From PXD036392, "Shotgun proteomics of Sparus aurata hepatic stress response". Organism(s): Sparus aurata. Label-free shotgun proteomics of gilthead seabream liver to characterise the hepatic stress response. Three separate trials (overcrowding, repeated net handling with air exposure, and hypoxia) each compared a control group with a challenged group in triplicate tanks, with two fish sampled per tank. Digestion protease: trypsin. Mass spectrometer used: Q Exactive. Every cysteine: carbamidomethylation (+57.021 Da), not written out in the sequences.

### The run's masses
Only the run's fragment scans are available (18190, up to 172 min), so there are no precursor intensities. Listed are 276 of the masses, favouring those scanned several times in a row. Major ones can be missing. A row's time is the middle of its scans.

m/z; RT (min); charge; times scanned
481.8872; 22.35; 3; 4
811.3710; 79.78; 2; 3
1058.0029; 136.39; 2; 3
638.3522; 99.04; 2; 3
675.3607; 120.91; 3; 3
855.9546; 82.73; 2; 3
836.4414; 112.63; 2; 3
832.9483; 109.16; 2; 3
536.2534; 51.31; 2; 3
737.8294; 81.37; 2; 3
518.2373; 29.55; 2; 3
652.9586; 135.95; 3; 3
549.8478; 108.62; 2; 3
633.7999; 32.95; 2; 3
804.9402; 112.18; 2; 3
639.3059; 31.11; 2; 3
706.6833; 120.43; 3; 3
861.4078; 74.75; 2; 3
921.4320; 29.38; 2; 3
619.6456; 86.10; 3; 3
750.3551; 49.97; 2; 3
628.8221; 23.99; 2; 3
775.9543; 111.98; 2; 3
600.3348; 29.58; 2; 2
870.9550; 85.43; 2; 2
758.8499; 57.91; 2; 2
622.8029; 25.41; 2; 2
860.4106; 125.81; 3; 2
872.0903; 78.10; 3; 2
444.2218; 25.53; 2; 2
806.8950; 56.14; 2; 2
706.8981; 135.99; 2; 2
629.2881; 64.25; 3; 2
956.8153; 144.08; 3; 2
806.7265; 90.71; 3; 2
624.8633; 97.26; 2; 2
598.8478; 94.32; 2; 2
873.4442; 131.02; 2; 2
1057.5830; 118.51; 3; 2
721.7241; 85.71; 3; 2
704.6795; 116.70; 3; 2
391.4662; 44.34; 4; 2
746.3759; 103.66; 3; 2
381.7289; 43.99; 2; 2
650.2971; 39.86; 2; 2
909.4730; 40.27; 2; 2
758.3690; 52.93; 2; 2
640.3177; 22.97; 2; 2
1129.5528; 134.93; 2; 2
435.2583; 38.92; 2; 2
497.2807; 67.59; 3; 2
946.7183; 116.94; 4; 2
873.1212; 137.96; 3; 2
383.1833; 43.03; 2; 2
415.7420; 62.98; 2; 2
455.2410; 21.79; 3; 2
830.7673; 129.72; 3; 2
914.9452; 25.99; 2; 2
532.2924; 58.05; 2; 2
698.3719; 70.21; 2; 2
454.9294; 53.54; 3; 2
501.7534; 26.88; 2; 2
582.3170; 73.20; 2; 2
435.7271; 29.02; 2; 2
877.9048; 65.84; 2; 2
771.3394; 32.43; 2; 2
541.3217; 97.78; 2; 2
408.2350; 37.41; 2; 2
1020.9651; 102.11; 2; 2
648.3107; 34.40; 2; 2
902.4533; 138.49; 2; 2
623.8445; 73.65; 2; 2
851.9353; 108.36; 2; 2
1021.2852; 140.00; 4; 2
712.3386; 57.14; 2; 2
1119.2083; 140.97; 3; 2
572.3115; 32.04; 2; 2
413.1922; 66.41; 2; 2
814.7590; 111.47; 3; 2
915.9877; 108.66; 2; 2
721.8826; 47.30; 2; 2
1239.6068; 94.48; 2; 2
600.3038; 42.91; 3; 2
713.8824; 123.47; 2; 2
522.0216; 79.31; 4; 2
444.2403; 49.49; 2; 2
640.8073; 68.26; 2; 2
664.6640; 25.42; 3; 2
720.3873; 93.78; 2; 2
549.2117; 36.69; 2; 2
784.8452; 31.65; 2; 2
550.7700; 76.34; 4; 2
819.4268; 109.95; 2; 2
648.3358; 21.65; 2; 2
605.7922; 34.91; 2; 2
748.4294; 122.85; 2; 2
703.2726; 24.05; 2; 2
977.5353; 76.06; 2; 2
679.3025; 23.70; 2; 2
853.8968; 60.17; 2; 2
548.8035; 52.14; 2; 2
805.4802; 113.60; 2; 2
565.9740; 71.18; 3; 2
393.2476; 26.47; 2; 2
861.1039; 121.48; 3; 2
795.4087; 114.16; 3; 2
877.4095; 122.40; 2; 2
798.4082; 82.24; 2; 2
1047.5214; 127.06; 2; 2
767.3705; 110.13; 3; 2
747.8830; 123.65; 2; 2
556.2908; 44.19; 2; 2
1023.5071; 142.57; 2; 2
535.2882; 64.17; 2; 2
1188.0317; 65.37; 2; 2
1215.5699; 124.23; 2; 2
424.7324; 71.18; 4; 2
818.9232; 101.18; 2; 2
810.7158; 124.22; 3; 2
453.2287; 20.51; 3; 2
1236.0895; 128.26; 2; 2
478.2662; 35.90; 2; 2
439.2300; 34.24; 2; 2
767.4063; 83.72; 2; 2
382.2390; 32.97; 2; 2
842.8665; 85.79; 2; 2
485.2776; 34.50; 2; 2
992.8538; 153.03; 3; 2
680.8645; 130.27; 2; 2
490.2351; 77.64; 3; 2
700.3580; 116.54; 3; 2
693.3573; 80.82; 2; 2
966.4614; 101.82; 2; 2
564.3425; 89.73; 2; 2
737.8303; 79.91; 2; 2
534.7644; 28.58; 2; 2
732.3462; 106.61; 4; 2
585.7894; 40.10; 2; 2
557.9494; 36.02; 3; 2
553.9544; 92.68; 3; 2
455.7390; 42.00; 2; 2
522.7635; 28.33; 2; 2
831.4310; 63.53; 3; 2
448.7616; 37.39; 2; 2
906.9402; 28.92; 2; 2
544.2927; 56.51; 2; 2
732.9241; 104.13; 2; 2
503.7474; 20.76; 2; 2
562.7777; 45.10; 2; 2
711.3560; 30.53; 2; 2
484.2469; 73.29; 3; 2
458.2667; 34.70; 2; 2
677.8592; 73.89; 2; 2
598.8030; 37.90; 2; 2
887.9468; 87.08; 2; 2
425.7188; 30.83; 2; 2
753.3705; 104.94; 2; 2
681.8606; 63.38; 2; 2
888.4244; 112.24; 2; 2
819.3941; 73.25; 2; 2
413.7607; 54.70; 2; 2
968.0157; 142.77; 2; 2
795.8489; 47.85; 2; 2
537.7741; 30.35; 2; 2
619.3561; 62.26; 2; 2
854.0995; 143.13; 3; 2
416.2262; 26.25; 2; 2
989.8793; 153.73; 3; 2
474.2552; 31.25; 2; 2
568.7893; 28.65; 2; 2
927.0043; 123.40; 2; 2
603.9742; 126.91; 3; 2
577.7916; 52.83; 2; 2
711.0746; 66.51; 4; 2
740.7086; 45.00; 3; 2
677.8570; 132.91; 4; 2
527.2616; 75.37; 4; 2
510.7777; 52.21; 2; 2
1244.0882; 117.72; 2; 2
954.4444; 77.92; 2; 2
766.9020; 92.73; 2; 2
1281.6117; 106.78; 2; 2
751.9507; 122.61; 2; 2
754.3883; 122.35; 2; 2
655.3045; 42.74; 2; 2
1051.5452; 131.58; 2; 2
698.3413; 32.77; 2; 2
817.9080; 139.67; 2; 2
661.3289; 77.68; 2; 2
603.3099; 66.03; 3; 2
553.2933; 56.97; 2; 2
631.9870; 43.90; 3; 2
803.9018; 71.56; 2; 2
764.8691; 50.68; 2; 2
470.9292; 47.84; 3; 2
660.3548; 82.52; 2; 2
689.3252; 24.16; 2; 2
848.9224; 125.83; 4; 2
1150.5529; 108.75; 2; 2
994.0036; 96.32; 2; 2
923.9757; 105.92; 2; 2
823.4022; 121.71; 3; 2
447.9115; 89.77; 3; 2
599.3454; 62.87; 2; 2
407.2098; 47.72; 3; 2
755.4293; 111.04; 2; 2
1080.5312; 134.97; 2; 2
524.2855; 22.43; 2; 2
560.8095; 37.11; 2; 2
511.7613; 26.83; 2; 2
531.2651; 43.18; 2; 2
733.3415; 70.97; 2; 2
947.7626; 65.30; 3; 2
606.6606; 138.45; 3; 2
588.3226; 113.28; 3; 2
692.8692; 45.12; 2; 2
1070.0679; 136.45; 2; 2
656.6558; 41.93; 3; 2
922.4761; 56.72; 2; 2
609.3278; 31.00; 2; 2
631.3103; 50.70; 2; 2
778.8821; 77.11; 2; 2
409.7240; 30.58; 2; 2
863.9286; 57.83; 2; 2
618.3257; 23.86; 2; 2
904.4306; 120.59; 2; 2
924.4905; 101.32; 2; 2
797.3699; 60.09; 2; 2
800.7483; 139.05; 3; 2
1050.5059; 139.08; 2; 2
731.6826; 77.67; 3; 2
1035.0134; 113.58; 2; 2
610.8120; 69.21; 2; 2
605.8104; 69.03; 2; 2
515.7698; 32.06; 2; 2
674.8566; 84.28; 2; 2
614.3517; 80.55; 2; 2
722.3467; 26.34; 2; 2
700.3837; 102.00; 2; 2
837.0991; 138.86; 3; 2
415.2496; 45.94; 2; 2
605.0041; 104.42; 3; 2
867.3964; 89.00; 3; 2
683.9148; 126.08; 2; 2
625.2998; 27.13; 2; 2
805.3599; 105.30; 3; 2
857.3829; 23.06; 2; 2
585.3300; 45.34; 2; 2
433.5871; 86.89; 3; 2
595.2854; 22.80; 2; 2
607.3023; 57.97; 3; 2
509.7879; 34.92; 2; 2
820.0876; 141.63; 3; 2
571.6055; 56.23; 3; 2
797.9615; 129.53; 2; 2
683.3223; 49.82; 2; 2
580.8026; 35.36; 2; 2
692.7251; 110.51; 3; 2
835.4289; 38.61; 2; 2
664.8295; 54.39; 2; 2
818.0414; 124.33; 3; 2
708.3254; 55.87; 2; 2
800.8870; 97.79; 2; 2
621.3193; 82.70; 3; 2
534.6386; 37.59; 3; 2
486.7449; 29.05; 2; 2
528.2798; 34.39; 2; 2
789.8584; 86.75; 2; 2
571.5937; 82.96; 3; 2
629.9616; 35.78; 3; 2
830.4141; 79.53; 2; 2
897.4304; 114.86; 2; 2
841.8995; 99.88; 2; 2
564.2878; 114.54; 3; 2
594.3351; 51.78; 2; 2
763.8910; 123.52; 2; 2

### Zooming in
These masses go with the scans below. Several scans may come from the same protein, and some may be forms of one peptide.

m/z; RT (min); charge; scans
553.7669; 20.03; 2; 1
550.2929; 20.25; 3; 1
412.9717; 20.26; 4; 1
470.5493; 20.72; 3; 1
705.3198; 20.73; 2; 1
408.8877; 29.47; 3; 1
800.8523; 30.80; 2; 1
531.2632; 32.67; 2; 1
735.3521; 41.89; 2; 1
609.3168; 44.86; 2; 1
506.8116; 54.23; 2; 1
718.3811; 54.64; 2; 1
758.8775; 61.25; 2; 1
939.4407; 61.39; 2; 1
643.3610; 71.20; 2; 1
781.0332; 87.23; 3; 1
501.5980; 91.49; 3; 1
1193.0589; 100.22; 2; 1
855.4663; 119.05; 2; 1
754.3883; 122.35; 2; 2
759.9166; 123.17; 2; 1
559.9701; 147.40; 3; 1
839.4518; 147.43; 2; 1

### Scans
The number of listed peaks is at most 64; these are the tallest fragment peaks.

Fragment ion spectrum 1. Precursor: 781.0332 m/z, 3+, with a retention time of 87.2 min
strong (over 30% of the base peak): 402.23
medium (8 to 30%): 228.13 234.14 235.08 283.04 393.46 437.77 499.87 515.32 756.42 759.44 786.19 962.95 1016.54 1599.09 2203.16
Matched peaks: 228.13 (int VQ), 234.14 (y2), 402.23 (y4), 515.32 (y5), 759.44 (y7), 1016.54 (y9)
Possible peptides:
1) NGPGFHGDGDGGASVQEMLIPASK | 60%
2) something else | 40%

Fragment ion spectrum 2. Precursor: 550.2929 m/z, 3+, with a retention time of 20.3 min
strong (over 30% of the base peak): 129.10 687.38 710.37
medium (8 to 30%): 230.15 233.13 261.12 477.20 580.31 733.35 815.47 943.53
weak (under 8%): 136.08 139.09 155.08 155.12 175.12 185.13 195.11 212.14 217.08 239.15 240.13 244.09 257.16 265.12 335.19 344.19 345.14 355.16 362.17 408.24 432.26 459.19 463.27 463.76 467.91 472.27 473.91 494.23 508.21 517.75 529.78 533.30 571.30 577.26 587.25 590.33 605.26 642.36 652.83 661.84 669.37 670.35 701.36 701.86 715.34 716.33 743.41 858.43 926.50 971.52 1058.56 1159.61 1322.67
Matched peaks: 136.08 (immonium Y), 155.08 (int PG), 175.12 (y1), 212.14 (b2-H2O), 217.08 (int TD), 230.15 (b2), 233.13 (int PY-CO), 244.09 (int DQ), 257.16 (int QK), 261.12 (int PY), 265.12 (int YT), 335.19 (y7-H2O++), 344.19 (y7++), 345.14 (int TDQ), 362.17 (int PYT), 408.24 (y8++), 432.26 (y4), 463.27 (y9-H2O++), 463.76 (y9-NH3++), 472.27 (y9++), 473.91 (y13+++), 477.20 (int PYTD), 508.21 (int YTDQ), 529.78 (y10++), 533.30 (y5), 571.30 (y11-H2O++), 580.31 (y11++), 590.33 (y6), 605.26 (int PYTDQ), 652.83 (b12++), 661.84 (y12++), 669.37 (y7-H2O), 670.35 (y7-NH3), 687.38 (y7), 701.36 (y13-H2O++), 701.86 (y13-NH3++), 710.37 (y13++), 733.35 (int PYTDQK), 815.47 (y8), 926.50 (y9-NH3), 943.53 (y9), 1058.56 (y10), 1159.61 (y11), 1322.67 (y12)
Possible peptides:
1) TKPYTDQKPGTSGLR | 99%

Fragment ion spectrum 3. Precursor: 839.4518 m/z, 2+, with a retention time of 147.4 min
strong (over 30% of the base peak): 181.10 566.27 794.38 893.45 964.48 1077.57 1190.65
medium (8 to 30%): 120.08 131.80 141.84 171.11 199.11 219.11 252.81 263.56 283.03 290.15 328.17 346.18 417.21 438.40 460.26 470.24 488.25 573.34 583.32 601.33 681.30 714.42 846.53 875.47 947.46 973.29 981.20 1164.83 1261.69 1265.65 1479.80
Matched peaks: 120.08 (immonium F), 171.11 (a2), 181.10 (b2-H2O), 199.11 (b2), 219.11 (int FA), 290.15 (int FAA), 328.17 (b3-H2O), 346.18 (b3), 417.21 (b4), 460.26 (a5), 470.24 (b5-H2O), 488.25 (b5), 566.27 (y4), 573.34 (a6), 583.32 (b6-H2O), 601.33 (b6), 681.30 (y5), 714.42 (b7), 794.38 (y6), 893.45 (y7), 947.46 (y8-NH3), 964.48 (y8), 1077.57 (y9), 1190.65 (y10), 1261.69 (y11), 1479.80 (y13)
Possible peptides:
1) PTFAALLAVLDNYNR | 99%

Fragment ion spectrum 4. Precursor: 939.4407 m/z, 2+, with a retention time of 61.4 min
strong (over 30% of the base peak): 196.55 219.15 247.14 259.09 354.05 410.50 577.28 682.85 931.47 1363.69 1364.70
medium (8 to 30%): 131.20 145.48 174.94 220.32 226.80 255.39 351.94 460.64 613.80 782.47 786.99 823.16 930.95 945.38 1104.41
Matched peaks: 219.15 (a2), 247.14 (b2), 577.28 (y5), 931.47 (y9)
Possible peptides:
1) FVEEVDNNPSAVSEVDK | 60%
2) something else | 40%

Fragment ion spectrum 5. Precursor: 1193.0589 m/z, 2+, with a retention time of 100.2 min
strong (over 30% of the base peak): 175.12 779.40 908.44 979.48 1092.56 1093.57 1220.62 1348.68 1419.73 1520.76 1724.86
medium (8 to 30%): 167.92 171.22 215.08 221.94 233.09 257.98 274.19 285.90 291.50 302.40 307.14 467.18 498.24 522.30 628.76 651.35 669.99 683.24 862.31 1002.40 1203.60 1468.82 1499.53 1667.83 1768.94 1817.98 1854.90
Matched peaks: 175.12 (y1), 215.08 (b2-H2O), 233.09 (b2), 274.19 (y2), 522.30 (y4), 651.35 (y5), 779.40 (y6), 908.44 (y7), 979.48 (y8), 1092.56 (y9), 1093.57 (y9 13C), 1203.60 (y10-NH3), 1220.62 (y10), 1348.68 (y11), 1419.73 (y12), 1520.76 (y13), 1667.83 (y14), 1724.86 (y15)
Possible peptides:
1) MTGQNEGFTAQQLAEQETFVR | 99%

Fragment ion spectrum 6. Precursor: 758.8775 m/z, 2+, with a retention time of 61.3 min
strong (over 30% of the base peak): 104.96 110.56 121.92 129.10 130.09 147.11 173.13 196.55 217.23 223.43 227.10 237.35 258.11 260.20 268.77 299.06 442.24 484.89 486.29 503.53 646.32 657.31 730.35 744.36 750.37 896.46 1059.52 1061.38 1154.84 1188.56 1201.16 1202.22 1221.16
Matched peaks: 129.10 (y1-H2O), 130.09 (y1-NH3), 147.11 (y1), 173.13 (a2), 260.20 (y2), 486.29 (y4), 646.32 (y5), 750.37 (precursor-NH3++), 896.46 (y7), 1059.52 (y8), 1188.56 (y9)
Possible peptides:
1) SLQEYHICPELK | 99%

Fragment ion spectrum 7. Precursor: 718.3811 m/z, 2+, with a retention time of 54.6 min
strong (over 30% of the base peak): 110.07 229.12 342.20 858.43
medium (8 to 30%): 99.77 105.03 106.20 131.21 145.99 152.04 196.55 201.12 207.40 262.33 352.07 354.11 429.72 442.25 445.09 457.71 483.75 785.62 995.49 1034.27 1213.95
Matched peaks: 110.07 (immonium H), 201.12 (a2), 229.12 (b2), 342.20 (b3), 429.72 (y8++), 858.43 (y8), 995.49 (y9)
Possible peptides:
1) DLLVHPVTEEGAR | 90%

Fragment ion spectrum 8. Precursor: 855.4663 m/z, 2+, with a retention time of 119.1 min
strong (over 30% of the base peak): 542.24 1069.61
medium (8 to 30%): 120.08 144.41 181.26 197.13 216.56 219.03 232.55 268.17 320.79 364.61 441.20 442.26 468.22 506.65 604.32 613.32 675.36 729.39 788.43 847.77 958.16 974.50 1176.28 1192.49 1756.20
Matched peaks: 120.08 (immonium F), 197.13 (int PV), 441.20 (int PVED), 542.24 (b5), 604.32 (y5), 675.36 (y6), 788.43 (y7), 1069.61 (y10)
Possible peptides:
1) TPVEDVPLAIAPFQGR | 90%

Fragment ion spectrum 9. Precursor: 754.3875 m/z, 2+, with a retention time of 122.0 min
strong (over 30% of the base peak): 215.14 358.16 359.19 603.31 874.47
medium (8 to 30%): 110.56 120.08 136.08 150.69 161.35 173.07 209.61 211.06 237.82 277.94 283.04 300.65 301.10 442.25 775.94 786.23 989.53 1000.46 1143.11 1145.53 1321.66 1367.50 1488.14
Matched peaks: 120.08 (immonium F), 136.08 (immonium Y), 215.14 (a2), 358.16 (b3), 359.19 (y3), 603.31 (y5), 874.47 (y8)
Possible peptides:
1) LEDLYSAIPFPDK | 90%

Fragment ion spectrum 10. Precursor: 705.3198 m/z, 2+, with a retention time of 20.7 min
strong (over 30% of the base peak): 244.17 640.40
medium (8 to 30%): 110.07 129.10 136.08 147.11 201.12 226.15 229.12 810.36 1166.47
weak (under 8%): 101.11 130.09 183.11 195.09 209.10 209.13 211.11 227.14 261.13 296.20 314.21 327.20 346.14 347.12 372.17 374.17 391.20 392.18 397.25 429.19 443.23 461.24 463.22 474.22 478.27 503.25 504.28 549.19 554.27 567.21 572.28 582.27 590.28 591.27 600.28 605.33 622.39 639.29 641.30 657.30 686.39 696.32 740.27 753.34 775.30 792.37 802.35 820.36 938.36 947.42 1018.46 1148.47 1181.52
Matched peaks: 101.11 (immonium K), 110.07 (immonium H), 129.10 (y1-H2O), 130.09 (y1-NH3), 136.08 (immonium Y), 147.11 (y1), 195.09 (int HG), 201.12 (a2), 209.10 (int AH), 211.11 (b2-H2O), 226.15 (y2-H2O), 227.14 (y2-NH3), 229.12 (b2), 244.17 (y2), 347.12 (int SSGD), 372.17 (int YAH), 374.17 (b3-H2O), 392.18 (b3), 429.19 (int YAHG), 463.22 (b4), 474.22 (y9++), 503.25 (y5), 572.28 (a5), 582.27 (b5-H2O), 590.28 (y6), 591.27 (y11++), 600.28 (b5), 639.29 (b6-H2O), 657.30 (b6), 696.32 (precursor-H2O++), 753.34 (y7), 792.37 (a7), 802.35 (b7-H2O), 810.36 (y8), 820.36 (b7), 947.42 (y9), 1018.46 (y10), 1148.47 (b11-H2O), 1166.47 (b11), 1181.52 (y11)
Possible peptides:
1) EVYAHGYSSGDPK | 99%

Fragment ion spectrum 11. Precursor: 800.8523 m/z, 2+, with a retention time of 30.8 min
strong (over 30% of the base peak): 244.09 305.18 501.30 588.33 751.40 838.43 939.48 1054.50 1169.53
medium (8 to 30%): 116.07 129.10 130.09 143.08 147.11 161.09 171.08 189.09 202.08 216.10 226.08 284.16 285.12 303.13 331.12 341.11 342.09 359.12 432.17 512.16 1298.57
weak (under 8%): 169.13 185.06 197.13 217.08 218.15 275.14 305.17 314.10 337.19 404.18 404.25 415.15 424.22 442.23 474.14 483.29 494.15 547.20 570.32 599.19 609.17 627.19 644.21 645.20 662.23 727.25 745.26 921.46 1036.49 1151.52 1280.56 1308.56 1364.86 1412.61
Matched peaks: 129.10 (y1-H2O), 130.09 (y1-NH3), 147.11 (y1), 161.09 (a2), 169.13 (int PV-CO), 171.08 (b2-H2O), 189.09 (b2), 197.13 (int PV), 202.08 (int SN), 216.10 (int NE-CO), 217.08 (int DT), 218.15 (y2), 226.08 (int NE-H2O), 244.09 (int NE), 275.14 (a3), 284.16 (int SPV), 285.12 (b3-H2O), 303.13 (b3), 305.18 (y3), 331.12 (int SNE), 341.11 (int NED-H2O), 359.12 (int NED), 404.18 (a4), 404.25 (y4), 415.15 (b4-NH3), 432.17 (b4), 474.14 (int NEDD), 483.29 (y5-H2O), 501.30 (y5), 547.20 (b5), 570.32 (y6-H2O), 588.33 (y6), 644.21 (b6-H2O), 645.20 (b6-NH3), 662.23 (b6), 745.26 (b7-H2O), 751.40 (y7), 838.43 (y8), 921.46 (y9-H2O), 939.48 (y9), 1036.49 (y10-H2O), 1054.50 (y10), 1151.52 (y11-H2O), 1169.53 (y11), 1280.56 (y12-H2O), 1298.57 (y12), 1412.61 (y13)
Possible peptides:
1) TSNEDDTSYSPVSAK | 99%

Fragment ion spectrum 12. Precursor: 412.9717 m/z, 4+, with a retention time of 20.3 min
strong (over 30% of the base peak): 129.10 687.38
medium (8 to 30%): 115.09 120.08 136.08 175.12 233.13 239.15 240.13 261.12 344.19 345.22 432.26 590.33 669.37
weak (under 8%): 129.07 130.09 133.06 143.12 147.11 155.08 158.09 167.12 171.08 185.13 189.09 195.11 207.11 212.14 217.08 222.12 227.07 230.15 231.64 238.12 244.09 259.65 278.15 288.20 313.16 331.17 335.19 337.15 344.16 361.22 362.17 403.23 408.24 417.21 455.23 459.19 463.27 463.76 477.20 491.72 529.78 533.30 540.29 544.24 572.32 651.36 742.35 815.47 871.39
The same neutral mass as scan 2, in a different charge state and at about the same time. The peaks in common include scan 2's y4, y5, y6, y7, y7++, y8, y8++ and y10++.
Matched peaks: 136.08 (immonium Y), 155.08 (int PG), 158.09 (y1-NH3), 171.08 (int TS-H2O), 175.12 (y1), 189.09 (int TS), 212.14 (b2-H2O), 217.08 (int TD), 230.15 (b2), 233.13 (int PY-CO), 244.09 (int DQ), 261.12 (int PY), 288.20 (y2), 335.19 (y7-H2O++), 344.16 (int PYT-H2O), 344.19 (y7++), 345.22 (y3), 362.17 (int PYT), 408.24 (y8++), 432.26 (y4), 463.27 (y9-H2O++), 463.76 (y9-NH3++), 477.20 (int PYTD), 529.78 (y10++), 533.30 (y5), 572.32 (y6-H2O), 590.33 (y6), 669.37 (y7-H2O), 687.38 (y7), 815.47 (y8)
Possible peptides:
1) TKPYTDQKPGTSGLR | 98%
Looks chimeric with: FSEESDHVER, charge 3, m/z 412.18; its peaks: 403.23 (y3), 540.29 (y4), 742.35 (y6), 871.39 (y7)

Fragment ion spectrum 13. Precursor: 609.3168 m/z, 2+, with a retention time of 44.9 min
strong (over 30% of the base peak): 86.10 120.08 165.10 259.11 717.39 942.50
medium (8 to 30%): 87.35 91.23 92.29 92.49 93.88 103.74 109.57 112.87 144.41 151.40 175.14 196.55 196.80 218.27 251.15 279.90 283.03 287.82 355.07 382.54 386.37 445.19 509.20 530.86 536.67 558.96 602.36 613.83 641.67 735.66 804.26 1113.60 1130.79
Matched peaks: 120.08 (immonium F), 259.11 (b2-NH3), 602.36 (y5), 717.39 (y6), 942.50 (y8)
Possible peptides:
1) FQPQDVQVTR | 90%

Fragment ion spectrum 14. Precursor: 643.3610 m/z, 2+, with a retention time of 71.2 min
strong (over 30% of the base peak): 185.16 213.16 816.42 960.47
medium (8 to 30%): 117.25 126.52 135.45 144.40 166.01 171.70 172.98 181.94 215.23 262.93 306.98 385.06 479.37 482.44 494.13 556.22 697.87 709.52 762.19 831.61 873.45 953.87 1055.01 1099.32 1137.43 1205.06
Matched peaks: 185.16 (a2), 213.16 (b2), 816.42 (y7), 873.45 (y8), 960.47 (y9)
Possible peptides:
1) VIISGPPEAQFK | 90%

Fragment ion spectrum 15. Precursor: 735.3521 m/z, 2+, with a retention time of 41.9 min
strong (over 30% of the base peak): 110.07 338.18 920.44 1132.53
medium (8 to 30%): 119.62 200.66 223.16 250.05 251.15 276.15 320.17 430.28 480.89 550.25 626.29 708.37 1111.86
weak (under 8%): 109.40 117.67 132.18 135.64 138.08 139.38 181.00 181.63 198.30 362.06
Matched peaks: 110.07 (immonium H), 320.17 (b3-H2O), 338.18 (b3), 430.28 (y4), 626.29 (y11-H2O++), 708.37 (y6), 920.44 (y8), 1132.53 (y10)
Possible peptides:
1) TVHPDPDYDAALR | 90%

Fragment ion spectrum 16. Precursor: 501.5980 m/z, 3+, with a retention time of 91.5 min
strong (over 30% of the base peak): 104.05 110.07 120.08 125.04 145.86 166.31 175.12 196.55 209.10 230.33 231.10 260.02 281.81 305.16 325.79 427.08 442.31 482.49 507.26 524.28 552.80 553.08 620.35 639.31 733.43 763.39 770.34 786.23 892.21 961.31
Matched peaks: 104.05 (immonium M), 110.07 (immonium H), 120.08 (immonium F), 175.12 (y1), 209.10 (b2), 305.16 (y2-NH3), 507.26 (b5), 524.28 (y4), 620.35 (b6), 639.31 (y5), 733.43 (b7), 770.34 (y6)
Possible peptides:
1) AHQGLLLMDTTFR | 99%

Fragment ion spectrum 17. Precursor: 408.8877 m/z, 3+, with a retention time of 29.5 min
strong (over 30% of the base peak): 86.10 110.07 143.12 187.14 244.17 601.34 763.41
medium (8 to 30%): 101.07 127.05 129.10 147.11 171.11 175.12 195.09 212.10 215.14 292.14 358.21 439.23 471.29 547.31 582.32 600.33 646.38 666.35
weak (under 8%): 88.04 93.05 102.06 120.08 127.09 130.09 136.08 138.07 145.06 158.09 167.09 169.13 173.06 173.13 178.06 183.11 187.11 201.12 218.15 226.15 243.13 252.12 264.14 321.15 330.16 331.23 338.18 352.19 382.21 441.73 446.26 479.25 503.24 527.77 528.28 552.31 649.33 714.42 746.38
Matched peaks: 86.10 (immonium L/I), 110.07 (immonium H), 136.08 (immonium Y), 143.12 (a2), 158.09 (y1-NH3), 167.09 (int GH-CO), 171.11 (b2), 175.12 (y1), 187.14 (int IT-CO), 195.09 (int GH), 212.10 (int PN), 215.14 (int IT), 292.14 (int PGH), 321.15 (y2-NH3), 338.18 (y2), 352.19 (y9+++), 382.21 (y6++), 439.23 (y3), 441.73 (y7-H2O++), 479.25 (y8++), 503.24 (int PGHPN), 527.77 (y9++), 552.31 (y4), 649.33 (y5-NH3), 666.35 (y5), 746.38 (y6-NH3), 763.41 (y6)
Possible peptides:
1) AVPGHPNITYR | 99%

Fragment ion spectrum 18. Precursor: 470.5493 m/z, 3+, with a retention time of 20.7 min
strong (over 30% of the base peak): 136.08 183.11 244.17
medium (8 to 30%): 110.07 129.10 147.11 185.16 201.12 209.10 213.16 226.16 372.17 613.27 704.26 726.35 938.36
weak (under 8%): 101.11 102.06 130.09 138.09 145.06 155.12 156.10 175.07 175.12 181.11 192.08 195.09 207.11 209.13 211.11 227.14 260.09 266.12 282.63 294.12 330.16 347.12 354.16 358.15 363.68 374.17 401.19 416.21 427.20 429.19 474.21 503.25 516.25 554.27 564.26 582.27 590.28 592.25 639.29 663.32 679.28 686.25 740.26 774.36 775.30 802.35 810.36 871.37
The same neutral mass as scan 10, at another charge and at about the same time. The peaks in common include that scan's y1, y2, y5, y6, y8 and y9++.
Matched peaks: 101.11 (immonium K), 102.06 (a1), 110.07 (immonium H), 129.10 (y1-H2O), 130.09 (y1-NH3), 136.08 (immonium Y), 145.06 (int SG), 147.11 (y1), 175.07 (int SS), 181.11 (int AH-CO), 195.09 (int HG), 201.12 (a2), 209.10 (int AH), 211.11 (b2-H2O), 226.16 (y2-H2O), 227.14 (y2-NH3), 244.17 (y2), 260.09 (int SGD), 266.12 (int AHG), 347.12 (int SSGD), 358.15 (int HGY), 372.17 (int YAH), 374.17 (b3-H2O), 416.21 (y4), 429.19 (int YAHG), 474.21 (y9++), 503.25 (y5), 582.27 (b5-H2O), 590.28 (y6), 639.29 (b6-H2O), 802.35 (b7-H2O), 810.36 (y8)
Possible peptides:
1) EVYAHGYSSGDPK | 99%

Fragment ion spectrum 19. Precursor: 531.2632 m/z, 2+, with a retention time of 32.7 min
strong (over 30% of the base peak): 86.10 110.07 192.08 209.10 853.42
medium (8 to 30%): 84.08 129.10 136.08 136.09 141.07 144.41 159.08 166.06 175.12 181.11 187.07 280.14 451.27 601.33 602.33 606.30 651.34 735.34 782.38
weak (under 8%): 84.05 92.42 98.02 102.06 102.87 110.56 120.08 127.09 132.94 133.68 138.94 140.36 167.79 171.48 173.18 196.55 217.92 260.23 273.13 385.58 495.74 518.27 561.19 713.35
Matched peaks: 84.05 (immonium E-H2O), 86.10 (immonium L/I), 102.06 (immonium E), 110.07 (immonium H), 136.08 (immonium Y), 175.12 (y1), 181.11 (a2), 209.10 (b2), 280.14 (b3), 451.27 (y3), 495.74 (y8++), 651.34 (y5), 782.38 (y6), 853.42 (y7)
Possible peptides:
1) AHAMAEYLR | 99%

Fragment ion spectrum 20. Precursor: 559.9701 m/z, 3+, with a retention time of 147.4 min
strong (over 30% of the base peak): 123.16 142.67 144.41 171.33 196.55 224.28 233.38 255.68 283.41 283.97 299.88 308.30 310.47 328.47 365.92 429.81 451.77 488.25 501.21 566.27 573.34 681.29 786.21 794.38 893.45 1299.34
The same neutral mass as scan 3, at another charge and at about the same time. Recurring here: scan 3's b5, y4, y5, y6 and y7.
Matched peaks: 488.25 (b5), 566.27 (y4), 681.29 (y5), 794.38 (y6), 893.45 (y7)
Possible peptides:
1) PTFAALLAVLDNYNR | 90%

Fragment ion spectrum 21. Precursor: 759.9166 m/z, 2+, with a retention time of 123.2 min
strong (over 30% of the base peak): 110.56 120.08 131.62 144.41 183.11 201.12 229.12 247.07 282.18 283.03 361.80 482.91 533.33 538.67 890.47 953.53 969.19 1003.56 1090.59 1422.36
Matched peaks: 183.11 (b2-H2O), 201.12 (b2), 229.12 (int VE), 282.18 (b3-H2O), 533.33 (y5), 890.47 (y8), 1003.56 (y9), 1090.59 (y10)
Possible peptides:
1) ISVESIEEVSSVLK | 90%

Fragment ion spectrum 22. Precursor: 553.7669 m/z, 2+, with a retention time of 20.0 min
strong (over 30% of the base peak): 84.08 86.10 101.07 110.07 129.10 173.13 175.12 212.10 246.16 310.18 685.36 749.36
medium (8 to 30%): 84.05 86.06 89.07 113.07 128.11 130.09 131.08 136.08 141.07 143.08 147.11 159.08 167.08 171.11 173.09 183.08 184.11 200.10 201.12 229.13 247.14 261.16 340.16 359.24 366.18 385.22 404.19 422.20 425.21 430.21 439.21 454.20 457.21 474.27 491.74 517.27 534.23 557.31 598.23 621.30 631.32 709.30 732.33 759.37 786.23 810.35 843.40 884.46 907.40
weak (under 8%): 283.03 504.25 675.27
Matched peaks: 84.05 (immonium Q-NH3), 86.10 (immonium L/I), 101.07 (immonium Q), 131.08 (a2), 141.07 (b2-H2O), 159.08 (b2), 175.12 (y1), 212.10 (b3-H2O), 229.13 (y2-NH3), 246.16 (y2), 340.16 (b4-H2O), 359.24 (y3), 366.18 (y6-H2O++), 430.21 (y7-H2O++), 439.21 (y7++), 474.27 (y4), 557.31 (y5-CH4SO), 621.30 (y5), 685.36 (y6-CH4SO), 732.33 (y6-NH3), 749.36 (y6), 884.46 (y8-CH4SO)
Possible peptides:
1) GTAQQM[Oxidation]DLAR | 99%

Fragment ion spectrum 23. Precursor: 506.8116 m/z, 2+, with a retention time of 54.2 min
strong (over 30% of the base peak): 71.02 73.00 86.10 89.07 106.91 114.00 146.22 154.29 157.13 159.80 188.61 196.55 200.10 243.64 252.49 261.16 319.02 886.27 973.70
Matched peaks: 86.10 (immonium L/I), 200.10 (b2), 261.16 (y2)
Possible peptides:
1) AQVNILINK | 90%

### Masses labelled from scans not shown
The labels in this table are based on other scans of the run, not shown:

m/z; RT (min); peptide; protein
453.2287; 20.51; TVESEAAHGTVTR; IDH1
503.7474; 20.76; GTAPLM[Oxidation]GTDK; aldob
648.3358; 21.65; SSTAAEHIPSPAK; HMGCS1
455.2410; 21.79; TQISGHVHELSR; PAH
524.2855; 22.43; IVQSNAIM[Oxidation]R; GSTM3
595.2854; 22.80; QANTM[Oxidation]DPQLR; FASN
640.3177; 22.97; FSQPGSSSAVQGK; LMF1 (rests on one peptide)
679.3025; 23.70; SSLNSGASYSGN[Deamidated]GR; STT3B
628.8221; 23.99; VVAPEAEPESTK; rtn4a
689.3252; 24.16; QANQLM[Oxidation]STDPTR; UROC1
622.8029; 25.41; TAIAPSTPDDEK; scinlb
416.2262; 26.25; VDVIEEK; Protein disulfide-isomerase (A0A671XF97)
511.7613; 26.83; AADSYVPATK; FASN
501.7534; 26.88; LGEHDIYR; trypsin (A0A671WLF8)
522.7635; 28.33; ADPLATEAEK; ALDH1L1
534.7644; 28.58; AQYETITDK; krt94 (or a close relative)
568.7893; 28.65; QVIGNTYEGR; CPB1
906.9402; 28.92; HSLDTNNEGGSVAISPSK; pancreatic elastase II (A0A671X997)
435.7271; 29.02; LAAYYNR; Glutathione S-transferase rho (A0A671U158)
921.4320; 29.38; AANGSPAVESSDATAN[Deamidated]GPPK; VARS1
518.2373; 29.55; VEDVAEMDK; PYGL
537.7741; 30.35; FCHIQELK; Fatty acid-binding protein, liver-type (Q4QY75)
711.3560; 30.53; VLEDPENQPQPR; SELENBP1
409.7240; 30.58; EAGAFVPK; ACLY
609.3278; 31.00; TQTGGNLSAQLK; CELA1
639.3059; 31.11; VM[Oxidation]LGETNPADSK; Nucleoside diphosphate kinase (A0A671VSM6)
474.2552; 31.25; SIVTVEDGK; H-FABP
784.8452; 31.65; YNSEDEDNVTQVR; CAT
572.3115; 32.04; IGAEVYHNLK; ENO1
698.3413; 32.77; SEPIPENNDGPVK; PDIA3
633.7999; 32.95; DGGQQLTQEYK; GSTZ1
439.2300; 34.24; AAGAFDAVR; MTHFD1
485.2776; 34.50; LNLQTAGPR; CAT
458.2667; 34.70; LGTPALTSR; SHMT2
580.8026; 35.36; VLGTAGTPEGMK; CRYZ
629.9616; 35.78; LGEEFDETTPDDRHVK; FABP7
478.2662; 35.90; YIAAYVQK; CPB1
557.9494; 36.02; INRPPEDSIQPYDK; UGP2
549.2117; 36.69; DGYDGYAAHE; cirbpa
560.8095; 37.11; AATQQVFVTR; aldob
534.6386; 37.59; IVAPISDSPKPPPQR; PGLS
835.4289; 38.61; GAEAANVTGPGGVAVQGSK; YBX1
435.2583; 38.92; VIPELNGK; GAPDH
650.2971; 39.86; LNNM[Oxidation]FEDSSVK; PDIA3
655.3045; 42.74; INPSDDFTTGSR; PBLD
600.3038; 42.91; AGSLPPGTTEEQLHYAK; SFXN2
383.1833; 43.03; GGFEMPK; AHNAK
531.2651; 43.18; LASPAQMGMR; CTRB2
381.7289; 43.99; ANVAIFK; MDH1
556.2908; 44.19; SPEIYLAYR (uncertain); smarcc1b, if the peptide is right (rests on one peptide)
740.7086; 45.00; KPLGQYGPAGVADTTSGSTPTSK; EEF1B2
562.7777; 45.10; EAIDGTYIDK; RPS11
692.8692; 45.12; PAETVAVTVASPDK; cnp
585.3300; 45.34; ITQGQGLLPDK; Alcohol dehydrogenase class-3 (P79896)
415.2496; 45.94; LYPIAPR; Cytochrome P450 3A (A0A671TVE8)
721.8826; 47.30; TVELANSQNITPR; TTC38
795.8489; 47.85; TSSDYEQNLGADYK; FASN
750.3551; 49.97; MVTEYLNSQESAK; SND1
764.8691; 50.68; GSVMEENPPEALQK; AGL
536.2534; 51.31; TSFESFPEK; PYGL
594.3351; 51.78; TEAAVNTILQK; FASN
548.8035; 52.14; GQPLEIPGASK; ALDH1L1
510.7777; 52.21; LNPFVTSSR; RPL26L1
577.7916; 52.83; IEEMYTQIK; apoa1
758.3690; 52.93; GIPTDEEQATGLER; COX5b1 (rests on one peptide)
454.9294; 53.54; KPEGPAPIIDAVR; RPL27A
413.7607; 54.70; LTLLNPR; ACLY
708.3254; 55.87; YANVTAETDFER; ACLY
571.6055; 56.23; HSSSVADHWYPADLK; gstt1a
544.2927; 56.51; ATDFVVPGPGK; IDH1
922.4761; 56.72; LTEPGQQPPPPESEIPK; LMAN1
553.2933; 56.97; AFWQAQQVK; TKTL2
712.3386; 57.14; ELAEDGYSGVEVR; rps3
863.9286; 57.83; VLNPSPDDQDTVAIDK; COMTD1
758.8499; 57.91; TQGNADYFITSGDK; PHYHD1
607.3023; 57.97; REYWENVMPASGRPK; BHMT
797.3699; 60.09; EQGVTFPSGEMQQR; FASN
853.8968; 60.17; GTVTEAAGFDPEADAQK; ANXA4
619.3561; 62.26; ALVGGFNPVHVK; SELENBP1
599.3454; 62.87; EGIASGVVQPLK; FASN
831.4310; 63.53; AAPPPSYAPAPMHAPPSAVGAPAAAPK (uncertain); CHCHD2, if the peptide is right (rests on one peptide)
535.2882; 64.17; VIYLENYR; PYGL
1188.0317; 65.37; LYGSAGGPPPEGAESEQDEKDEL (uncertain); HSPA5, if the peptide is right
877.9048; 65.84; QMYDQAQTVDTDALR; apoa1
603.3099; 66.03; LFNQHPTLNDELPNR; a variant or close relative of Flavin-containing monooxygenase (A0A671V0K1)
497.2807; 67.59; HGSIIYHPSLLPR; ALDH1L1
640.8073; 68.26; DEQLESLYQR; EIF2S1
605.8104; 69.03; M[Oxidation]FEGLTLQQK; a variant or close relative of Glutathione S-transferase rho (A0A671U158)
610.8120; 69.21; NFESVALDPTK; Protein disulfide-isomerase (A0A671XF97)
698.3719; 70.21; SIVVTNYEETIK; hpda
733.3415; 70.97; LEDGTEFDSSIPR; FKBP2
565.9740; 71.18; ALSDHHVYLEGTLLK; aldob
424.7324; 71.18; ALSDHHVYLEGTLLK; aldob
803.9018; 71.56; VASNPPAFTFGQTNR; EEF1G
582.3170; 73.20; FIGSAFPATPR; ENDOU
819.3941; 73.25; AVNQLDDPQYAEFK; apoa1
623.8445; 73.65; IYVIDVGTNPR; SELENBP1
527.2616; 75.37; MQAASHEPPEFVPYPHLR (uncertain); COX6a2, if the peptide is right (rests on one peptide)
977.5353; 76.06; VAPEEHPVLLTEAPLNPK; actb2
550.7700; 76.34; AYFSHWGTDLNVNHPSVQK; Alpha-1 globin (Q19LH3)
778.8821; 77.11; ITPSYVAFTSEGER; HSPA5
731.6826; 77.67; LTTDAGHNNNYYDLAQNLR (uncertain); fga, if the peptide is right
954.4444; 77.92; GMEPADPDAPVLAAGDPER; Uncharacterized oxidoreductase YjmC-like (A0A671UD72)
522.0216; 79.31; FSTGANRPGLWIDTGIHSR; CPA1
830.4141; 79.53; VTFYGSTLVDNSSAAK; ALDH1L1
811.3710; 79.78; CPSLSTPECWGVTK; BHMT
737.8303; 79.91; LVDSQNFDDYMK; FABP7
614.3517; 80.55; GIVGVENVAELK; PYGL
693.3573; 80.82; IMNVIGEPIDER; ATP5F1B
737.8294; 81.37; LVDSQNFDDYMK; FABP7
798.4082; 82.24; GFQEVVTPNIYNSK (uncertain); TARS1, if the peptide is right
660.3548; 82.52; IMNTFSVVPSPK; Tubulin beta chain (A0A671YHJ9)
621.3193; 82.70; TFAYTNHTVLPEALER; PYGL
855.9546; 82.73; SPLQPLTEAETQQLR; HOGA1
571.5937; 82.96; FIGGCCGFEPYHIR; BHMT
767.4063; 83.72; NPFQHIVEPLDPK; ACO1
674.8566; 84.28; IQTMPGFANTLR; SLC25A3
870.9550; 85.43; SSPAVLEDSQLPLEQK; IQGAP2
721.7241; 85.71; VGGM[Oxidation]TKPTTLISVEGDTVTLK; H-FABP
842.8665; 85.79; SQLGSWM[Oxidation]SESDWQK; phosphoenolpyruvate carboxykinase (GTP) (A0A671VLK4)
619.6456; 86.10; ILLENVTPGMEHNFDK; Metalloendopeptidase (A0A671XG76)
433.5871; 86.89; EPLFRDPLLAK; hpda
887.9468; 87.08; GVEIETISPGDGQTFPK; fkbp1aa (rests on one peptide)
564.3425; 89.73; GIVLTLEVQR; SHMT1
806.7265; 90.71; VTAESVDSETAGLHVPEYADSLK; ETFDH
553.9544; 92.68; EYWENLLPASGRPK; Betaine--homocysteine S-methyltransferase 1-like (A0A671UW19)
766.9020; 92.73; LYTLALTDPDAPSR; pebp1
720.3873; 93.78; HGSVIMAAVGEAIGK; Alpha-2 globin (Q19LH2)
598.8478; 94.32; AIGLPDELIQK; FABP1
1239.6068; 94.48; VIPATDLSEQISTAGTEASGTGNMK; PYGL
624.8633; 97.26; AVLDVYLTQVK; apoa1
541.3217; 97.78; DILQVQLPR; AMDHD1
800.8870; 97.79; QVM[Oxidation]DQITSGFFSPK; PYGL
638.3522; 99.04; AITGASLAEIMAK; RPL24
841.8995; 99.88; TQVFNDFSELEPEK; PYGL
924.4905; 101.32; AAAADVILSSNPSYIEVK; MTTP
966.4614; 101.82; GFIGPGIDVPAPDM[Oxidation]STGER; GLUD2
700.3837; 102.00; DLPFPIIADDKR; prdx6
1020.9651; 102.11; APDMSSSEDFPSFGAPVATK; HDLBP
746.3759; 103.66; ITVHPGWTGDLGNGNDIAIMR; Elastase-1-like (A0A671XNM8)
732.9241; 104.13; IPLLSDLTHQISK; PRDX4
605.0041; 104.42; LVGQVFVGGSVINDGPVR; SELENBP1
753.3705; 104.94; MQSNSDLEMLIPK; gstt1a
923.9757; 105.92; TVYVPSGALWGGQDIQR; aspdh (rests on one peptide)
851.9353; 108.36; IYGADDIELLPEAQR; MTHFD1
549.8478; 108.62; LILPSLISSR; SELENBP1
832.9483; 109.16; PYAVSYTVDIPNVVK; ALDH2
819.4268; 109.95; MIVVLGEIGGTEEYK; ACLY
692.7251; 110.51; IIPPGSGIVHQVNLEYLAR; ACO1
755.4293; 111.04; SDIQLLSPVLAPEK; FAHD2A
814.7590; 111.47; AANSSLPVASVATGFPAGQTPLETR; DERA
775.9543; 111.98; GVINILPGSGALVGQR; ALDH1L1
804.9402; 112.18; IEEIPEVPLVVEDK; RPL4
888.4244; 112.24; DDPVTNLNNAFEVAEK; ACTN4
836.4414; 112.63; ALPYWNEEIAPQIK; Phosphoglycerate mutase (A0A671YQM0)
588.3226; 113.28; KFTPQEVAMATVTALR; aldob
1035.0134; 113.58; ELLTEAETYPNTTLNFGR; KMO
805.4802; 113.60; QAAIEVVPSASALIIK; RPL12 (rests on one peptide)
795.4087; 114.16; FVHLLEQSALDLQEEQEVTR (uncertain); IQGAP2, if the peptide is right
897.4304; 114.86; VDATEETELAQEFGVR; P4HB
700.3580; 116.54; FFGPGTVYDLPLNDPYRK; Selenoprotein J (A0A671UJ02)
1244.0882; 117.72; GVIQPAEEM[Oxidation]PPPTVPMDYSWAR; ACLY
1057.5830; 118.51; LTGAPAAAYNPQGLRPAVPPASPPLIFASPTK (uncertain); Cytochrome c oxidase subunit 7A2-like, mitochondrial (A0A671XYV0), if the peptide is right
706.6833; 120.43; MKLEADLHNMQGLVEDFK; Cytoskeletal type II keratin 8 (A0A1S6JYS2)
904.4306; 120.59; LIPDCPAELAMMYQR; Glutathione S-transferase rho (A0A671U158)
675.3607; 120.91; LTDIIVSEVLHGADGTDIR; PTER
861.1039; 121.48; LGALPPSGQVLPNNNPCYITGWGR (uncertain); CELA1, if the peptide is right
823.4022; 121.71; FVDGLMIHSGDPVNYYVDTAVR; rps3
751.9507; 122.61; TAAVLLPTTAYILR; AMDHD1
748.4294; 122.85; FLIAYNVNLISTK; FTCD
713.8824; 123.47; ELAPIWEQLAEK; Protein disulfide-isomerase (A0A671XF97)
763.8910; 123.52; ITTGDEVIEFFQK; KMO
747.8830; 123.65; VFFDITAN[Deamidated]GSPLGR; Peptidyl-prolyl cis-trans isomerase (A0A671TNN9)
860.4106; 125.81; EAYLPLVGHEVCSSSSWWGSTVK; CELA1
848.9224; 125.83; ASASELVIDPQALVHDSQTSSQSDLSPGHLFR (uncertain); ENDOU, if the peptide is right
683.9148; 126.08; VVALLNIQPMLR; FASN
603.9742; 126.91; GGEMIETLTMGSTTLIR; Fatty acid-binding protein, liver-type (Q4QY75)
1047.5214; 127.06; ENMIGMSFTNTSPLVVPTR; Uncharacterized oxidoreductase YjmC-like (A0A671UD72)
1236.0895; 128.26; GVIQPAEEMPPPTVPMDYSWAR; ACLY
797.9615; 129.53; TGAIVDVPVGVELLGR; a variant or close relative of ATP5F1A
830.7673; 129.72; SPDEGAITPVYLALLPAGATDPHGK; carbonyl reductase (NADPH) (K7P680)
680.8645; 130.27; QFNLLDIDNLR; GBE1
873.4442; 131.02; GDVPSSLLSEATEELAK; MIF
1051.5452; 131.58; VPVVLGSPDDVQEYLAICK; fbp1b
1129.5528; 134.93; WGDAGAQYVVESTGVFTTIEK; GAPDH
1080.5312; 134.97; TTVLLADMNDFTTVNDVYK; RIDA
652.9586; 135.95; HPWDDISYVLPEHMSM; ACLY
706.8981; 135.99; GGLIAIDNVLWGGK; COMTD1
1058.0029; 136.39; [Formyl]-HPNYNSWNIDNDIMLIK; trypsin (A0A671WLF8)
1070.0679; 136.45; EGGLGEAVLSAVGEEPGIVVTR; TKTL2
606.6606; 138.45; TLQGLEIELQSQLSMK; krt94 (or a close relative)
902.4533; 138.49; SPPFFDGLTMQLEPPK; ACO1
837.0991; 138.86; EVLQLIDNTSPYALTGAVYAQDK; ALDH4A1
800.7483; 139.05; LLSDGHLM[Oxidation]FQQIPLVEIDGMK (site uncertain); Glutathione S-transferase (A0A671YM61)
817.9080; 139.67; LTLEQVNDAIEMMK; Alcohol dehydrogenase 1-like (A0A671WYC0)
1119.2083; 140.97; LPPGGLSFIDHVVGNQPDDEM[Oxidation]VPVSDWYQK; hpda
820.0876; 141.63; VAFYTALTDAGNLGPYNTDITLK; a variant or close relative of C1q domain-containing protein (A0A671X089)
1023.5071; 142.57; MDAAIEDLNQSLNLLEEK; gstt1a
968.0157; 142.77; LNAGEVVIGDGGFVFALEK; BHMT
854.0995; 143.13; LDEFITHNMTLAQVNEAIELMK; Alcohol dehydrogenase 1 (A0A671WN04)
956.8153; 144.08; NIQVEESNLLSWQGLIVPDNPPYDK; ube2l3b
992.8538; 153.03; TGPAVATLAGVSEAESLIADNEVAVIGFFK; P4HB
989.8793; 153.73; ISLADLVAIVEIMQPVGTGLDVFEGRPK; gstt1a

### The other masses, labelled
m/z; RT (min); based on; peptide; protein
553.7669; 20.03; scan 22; GTAQQM[Oxidation]DLAR; Far upstream element-binding protein 3-like (A0A671TP45)
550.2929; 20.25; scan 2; TKPYTDQKPGTSGLR; efcab7
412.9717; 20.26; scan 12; TKPYTDQKPGTSGLR; efcab7
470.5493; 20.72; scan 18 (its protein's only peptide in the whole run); EVYAHGYSSGDPK; MGST3 (rests on one peptide)
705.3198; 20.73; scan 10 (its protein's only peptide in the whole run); EVYAHGYSSGDPK; MGST3 (rests on one peptide)
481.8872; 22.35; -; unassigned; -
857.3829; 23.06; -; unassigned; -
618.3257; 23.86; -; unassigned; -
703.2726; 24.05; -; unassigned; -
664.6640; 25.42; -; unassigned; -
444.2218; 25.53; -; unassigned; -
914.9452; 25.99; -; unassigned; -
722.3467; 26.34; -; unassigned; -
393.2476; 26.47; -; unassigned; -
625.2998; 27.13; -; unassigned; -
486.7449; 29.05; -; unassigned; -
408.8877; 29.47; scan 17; AVPGHPNITYR; Zgc:162396 (A0A671VYS5)
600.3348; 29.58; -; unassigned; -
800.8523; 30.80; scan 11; TSNEDDTSYSPVSAK; Lysosome membrane protein 2-like (A0A671V3F1)
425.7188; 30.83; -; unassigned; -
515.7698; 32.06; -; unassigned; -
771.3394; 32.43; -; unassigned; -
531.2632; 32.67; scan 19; AHAMAEYLR; PFN2
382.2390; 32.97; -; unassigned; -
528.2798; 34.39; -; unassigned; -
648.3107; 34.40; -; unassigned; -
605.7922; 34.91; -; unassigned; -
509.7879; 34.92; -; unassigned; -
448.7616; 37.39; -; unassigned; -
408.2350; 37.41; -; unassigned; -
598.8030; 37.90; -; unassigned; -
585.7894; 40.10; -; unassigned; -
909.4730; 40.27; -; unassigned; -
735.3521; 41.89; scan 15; TVHPDPDYDAALR; ACY1
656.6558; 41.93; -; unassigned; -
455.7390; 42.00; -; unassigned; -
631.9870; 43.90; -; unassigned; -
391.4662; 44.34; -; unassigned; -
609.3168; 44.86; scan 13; FQPQDVQVTR; a variant or close relative of UQCRC2
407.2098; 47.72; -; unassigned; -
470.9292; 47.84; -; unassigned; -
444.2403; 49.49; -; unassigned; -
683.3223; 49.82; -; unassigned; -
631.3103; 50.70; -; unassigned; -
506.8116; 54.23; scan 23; AQVNILINK; Lysosome membrane protein 2-like (A0A671V3F1)
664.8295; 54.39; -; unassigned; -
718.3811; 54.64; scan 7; DLLVHPVTEEGAR; GANAB
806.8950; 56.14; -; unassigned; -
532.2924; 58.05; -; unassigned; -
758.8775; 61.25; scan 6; SLQEYHICPELK; efcab7
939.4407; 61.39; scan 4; FVEEVDNNPSAVSEVDK (uncertain); Multiple inositol polyphosphate phosphatase 1 (A0A671WVJ6), if the peptide is right
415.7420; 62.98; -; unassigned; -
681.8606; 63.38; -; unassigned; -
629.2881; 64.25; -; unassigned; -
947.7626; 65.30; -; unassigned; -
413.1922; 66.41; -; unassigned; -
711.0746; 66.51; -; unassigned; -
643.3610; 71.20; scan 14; VIISGPPEAQFK; IGF2BP3
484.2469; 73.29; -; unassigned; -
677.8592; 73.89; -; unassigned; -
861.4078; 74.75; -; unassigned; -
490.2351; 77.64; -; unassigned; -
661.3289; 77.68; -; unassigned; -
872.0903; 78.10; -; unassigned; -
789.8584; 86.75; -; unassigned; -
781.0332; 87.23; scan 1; NGPGFHGDGDGGASVQEMLIPASK (uncertain); Far upstream element-binding protein 3-like (A0A671TP45), if the peptide is right
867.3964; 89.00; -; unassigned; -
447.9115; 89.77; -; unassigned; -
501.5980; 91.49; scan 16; AHQGLLLMDTTFR; Pyruvate carboxylase (A0A671YZ76)
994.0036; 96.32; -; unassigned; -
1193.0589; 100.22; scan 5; MTGQNEGFTAQQLAEQETFVR; ENDOU
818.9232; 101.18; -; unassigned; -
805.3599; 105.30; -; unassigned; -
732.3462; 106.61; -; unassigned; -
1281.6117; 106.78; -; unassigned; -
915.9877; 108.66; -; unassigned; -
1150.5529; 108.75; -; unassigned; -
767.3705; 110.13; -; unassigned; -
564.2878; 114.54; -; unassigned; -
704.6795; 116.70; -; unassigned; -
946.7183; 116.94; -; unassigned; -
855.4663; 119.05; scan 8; TPVEDVPLAIAPFQGR; SF3B3
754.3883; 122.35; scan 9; LEDLYSAIPFPDK; Zgc:162396 (A0A671VYS5)
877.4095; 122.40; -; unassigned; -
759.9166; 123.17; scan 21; ISVESIEEVSSVLK; ogal
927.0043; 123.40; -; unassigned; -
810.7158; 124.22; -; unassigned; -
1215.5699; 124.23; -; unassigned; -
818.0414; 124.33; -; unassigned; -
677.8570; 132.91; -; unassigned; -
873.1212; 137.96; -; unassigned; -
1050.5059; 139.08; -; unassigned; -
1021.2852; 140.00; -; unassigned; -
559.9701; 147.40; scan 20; PTFAALLAVLDNYNR; ENDOU
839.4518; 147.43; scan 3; PTFAALLAVLDNYNR; ENDOU

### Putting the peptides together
- Scans 2, 6 and 12: 2 peptides of Phosphoglucomutase 1 (efcab7, A0A671W698). These scans cover residues 69-83 and 213-224 of its 621 residues.
- Scans 3, 5 and 20: 2 peptides of Uridylate-specific endoribonuclease (ENDOU, A0A671TIF3). These scans cover residues 185-220 of its 400 residues.
- Scans 9 and 17: 2 peptides of Zgc:162396 (zgc:162396, A0A671VYS5). These scans cover residues 81-91 and 183-195 of its 272 residues.
- Scans 11 and 23: 2 peptides of Lysosome membrane protein 2-like (LOC115592573, A0A671V3F1). These scans cover residues 388-396 and 484-498 of its 519 residues.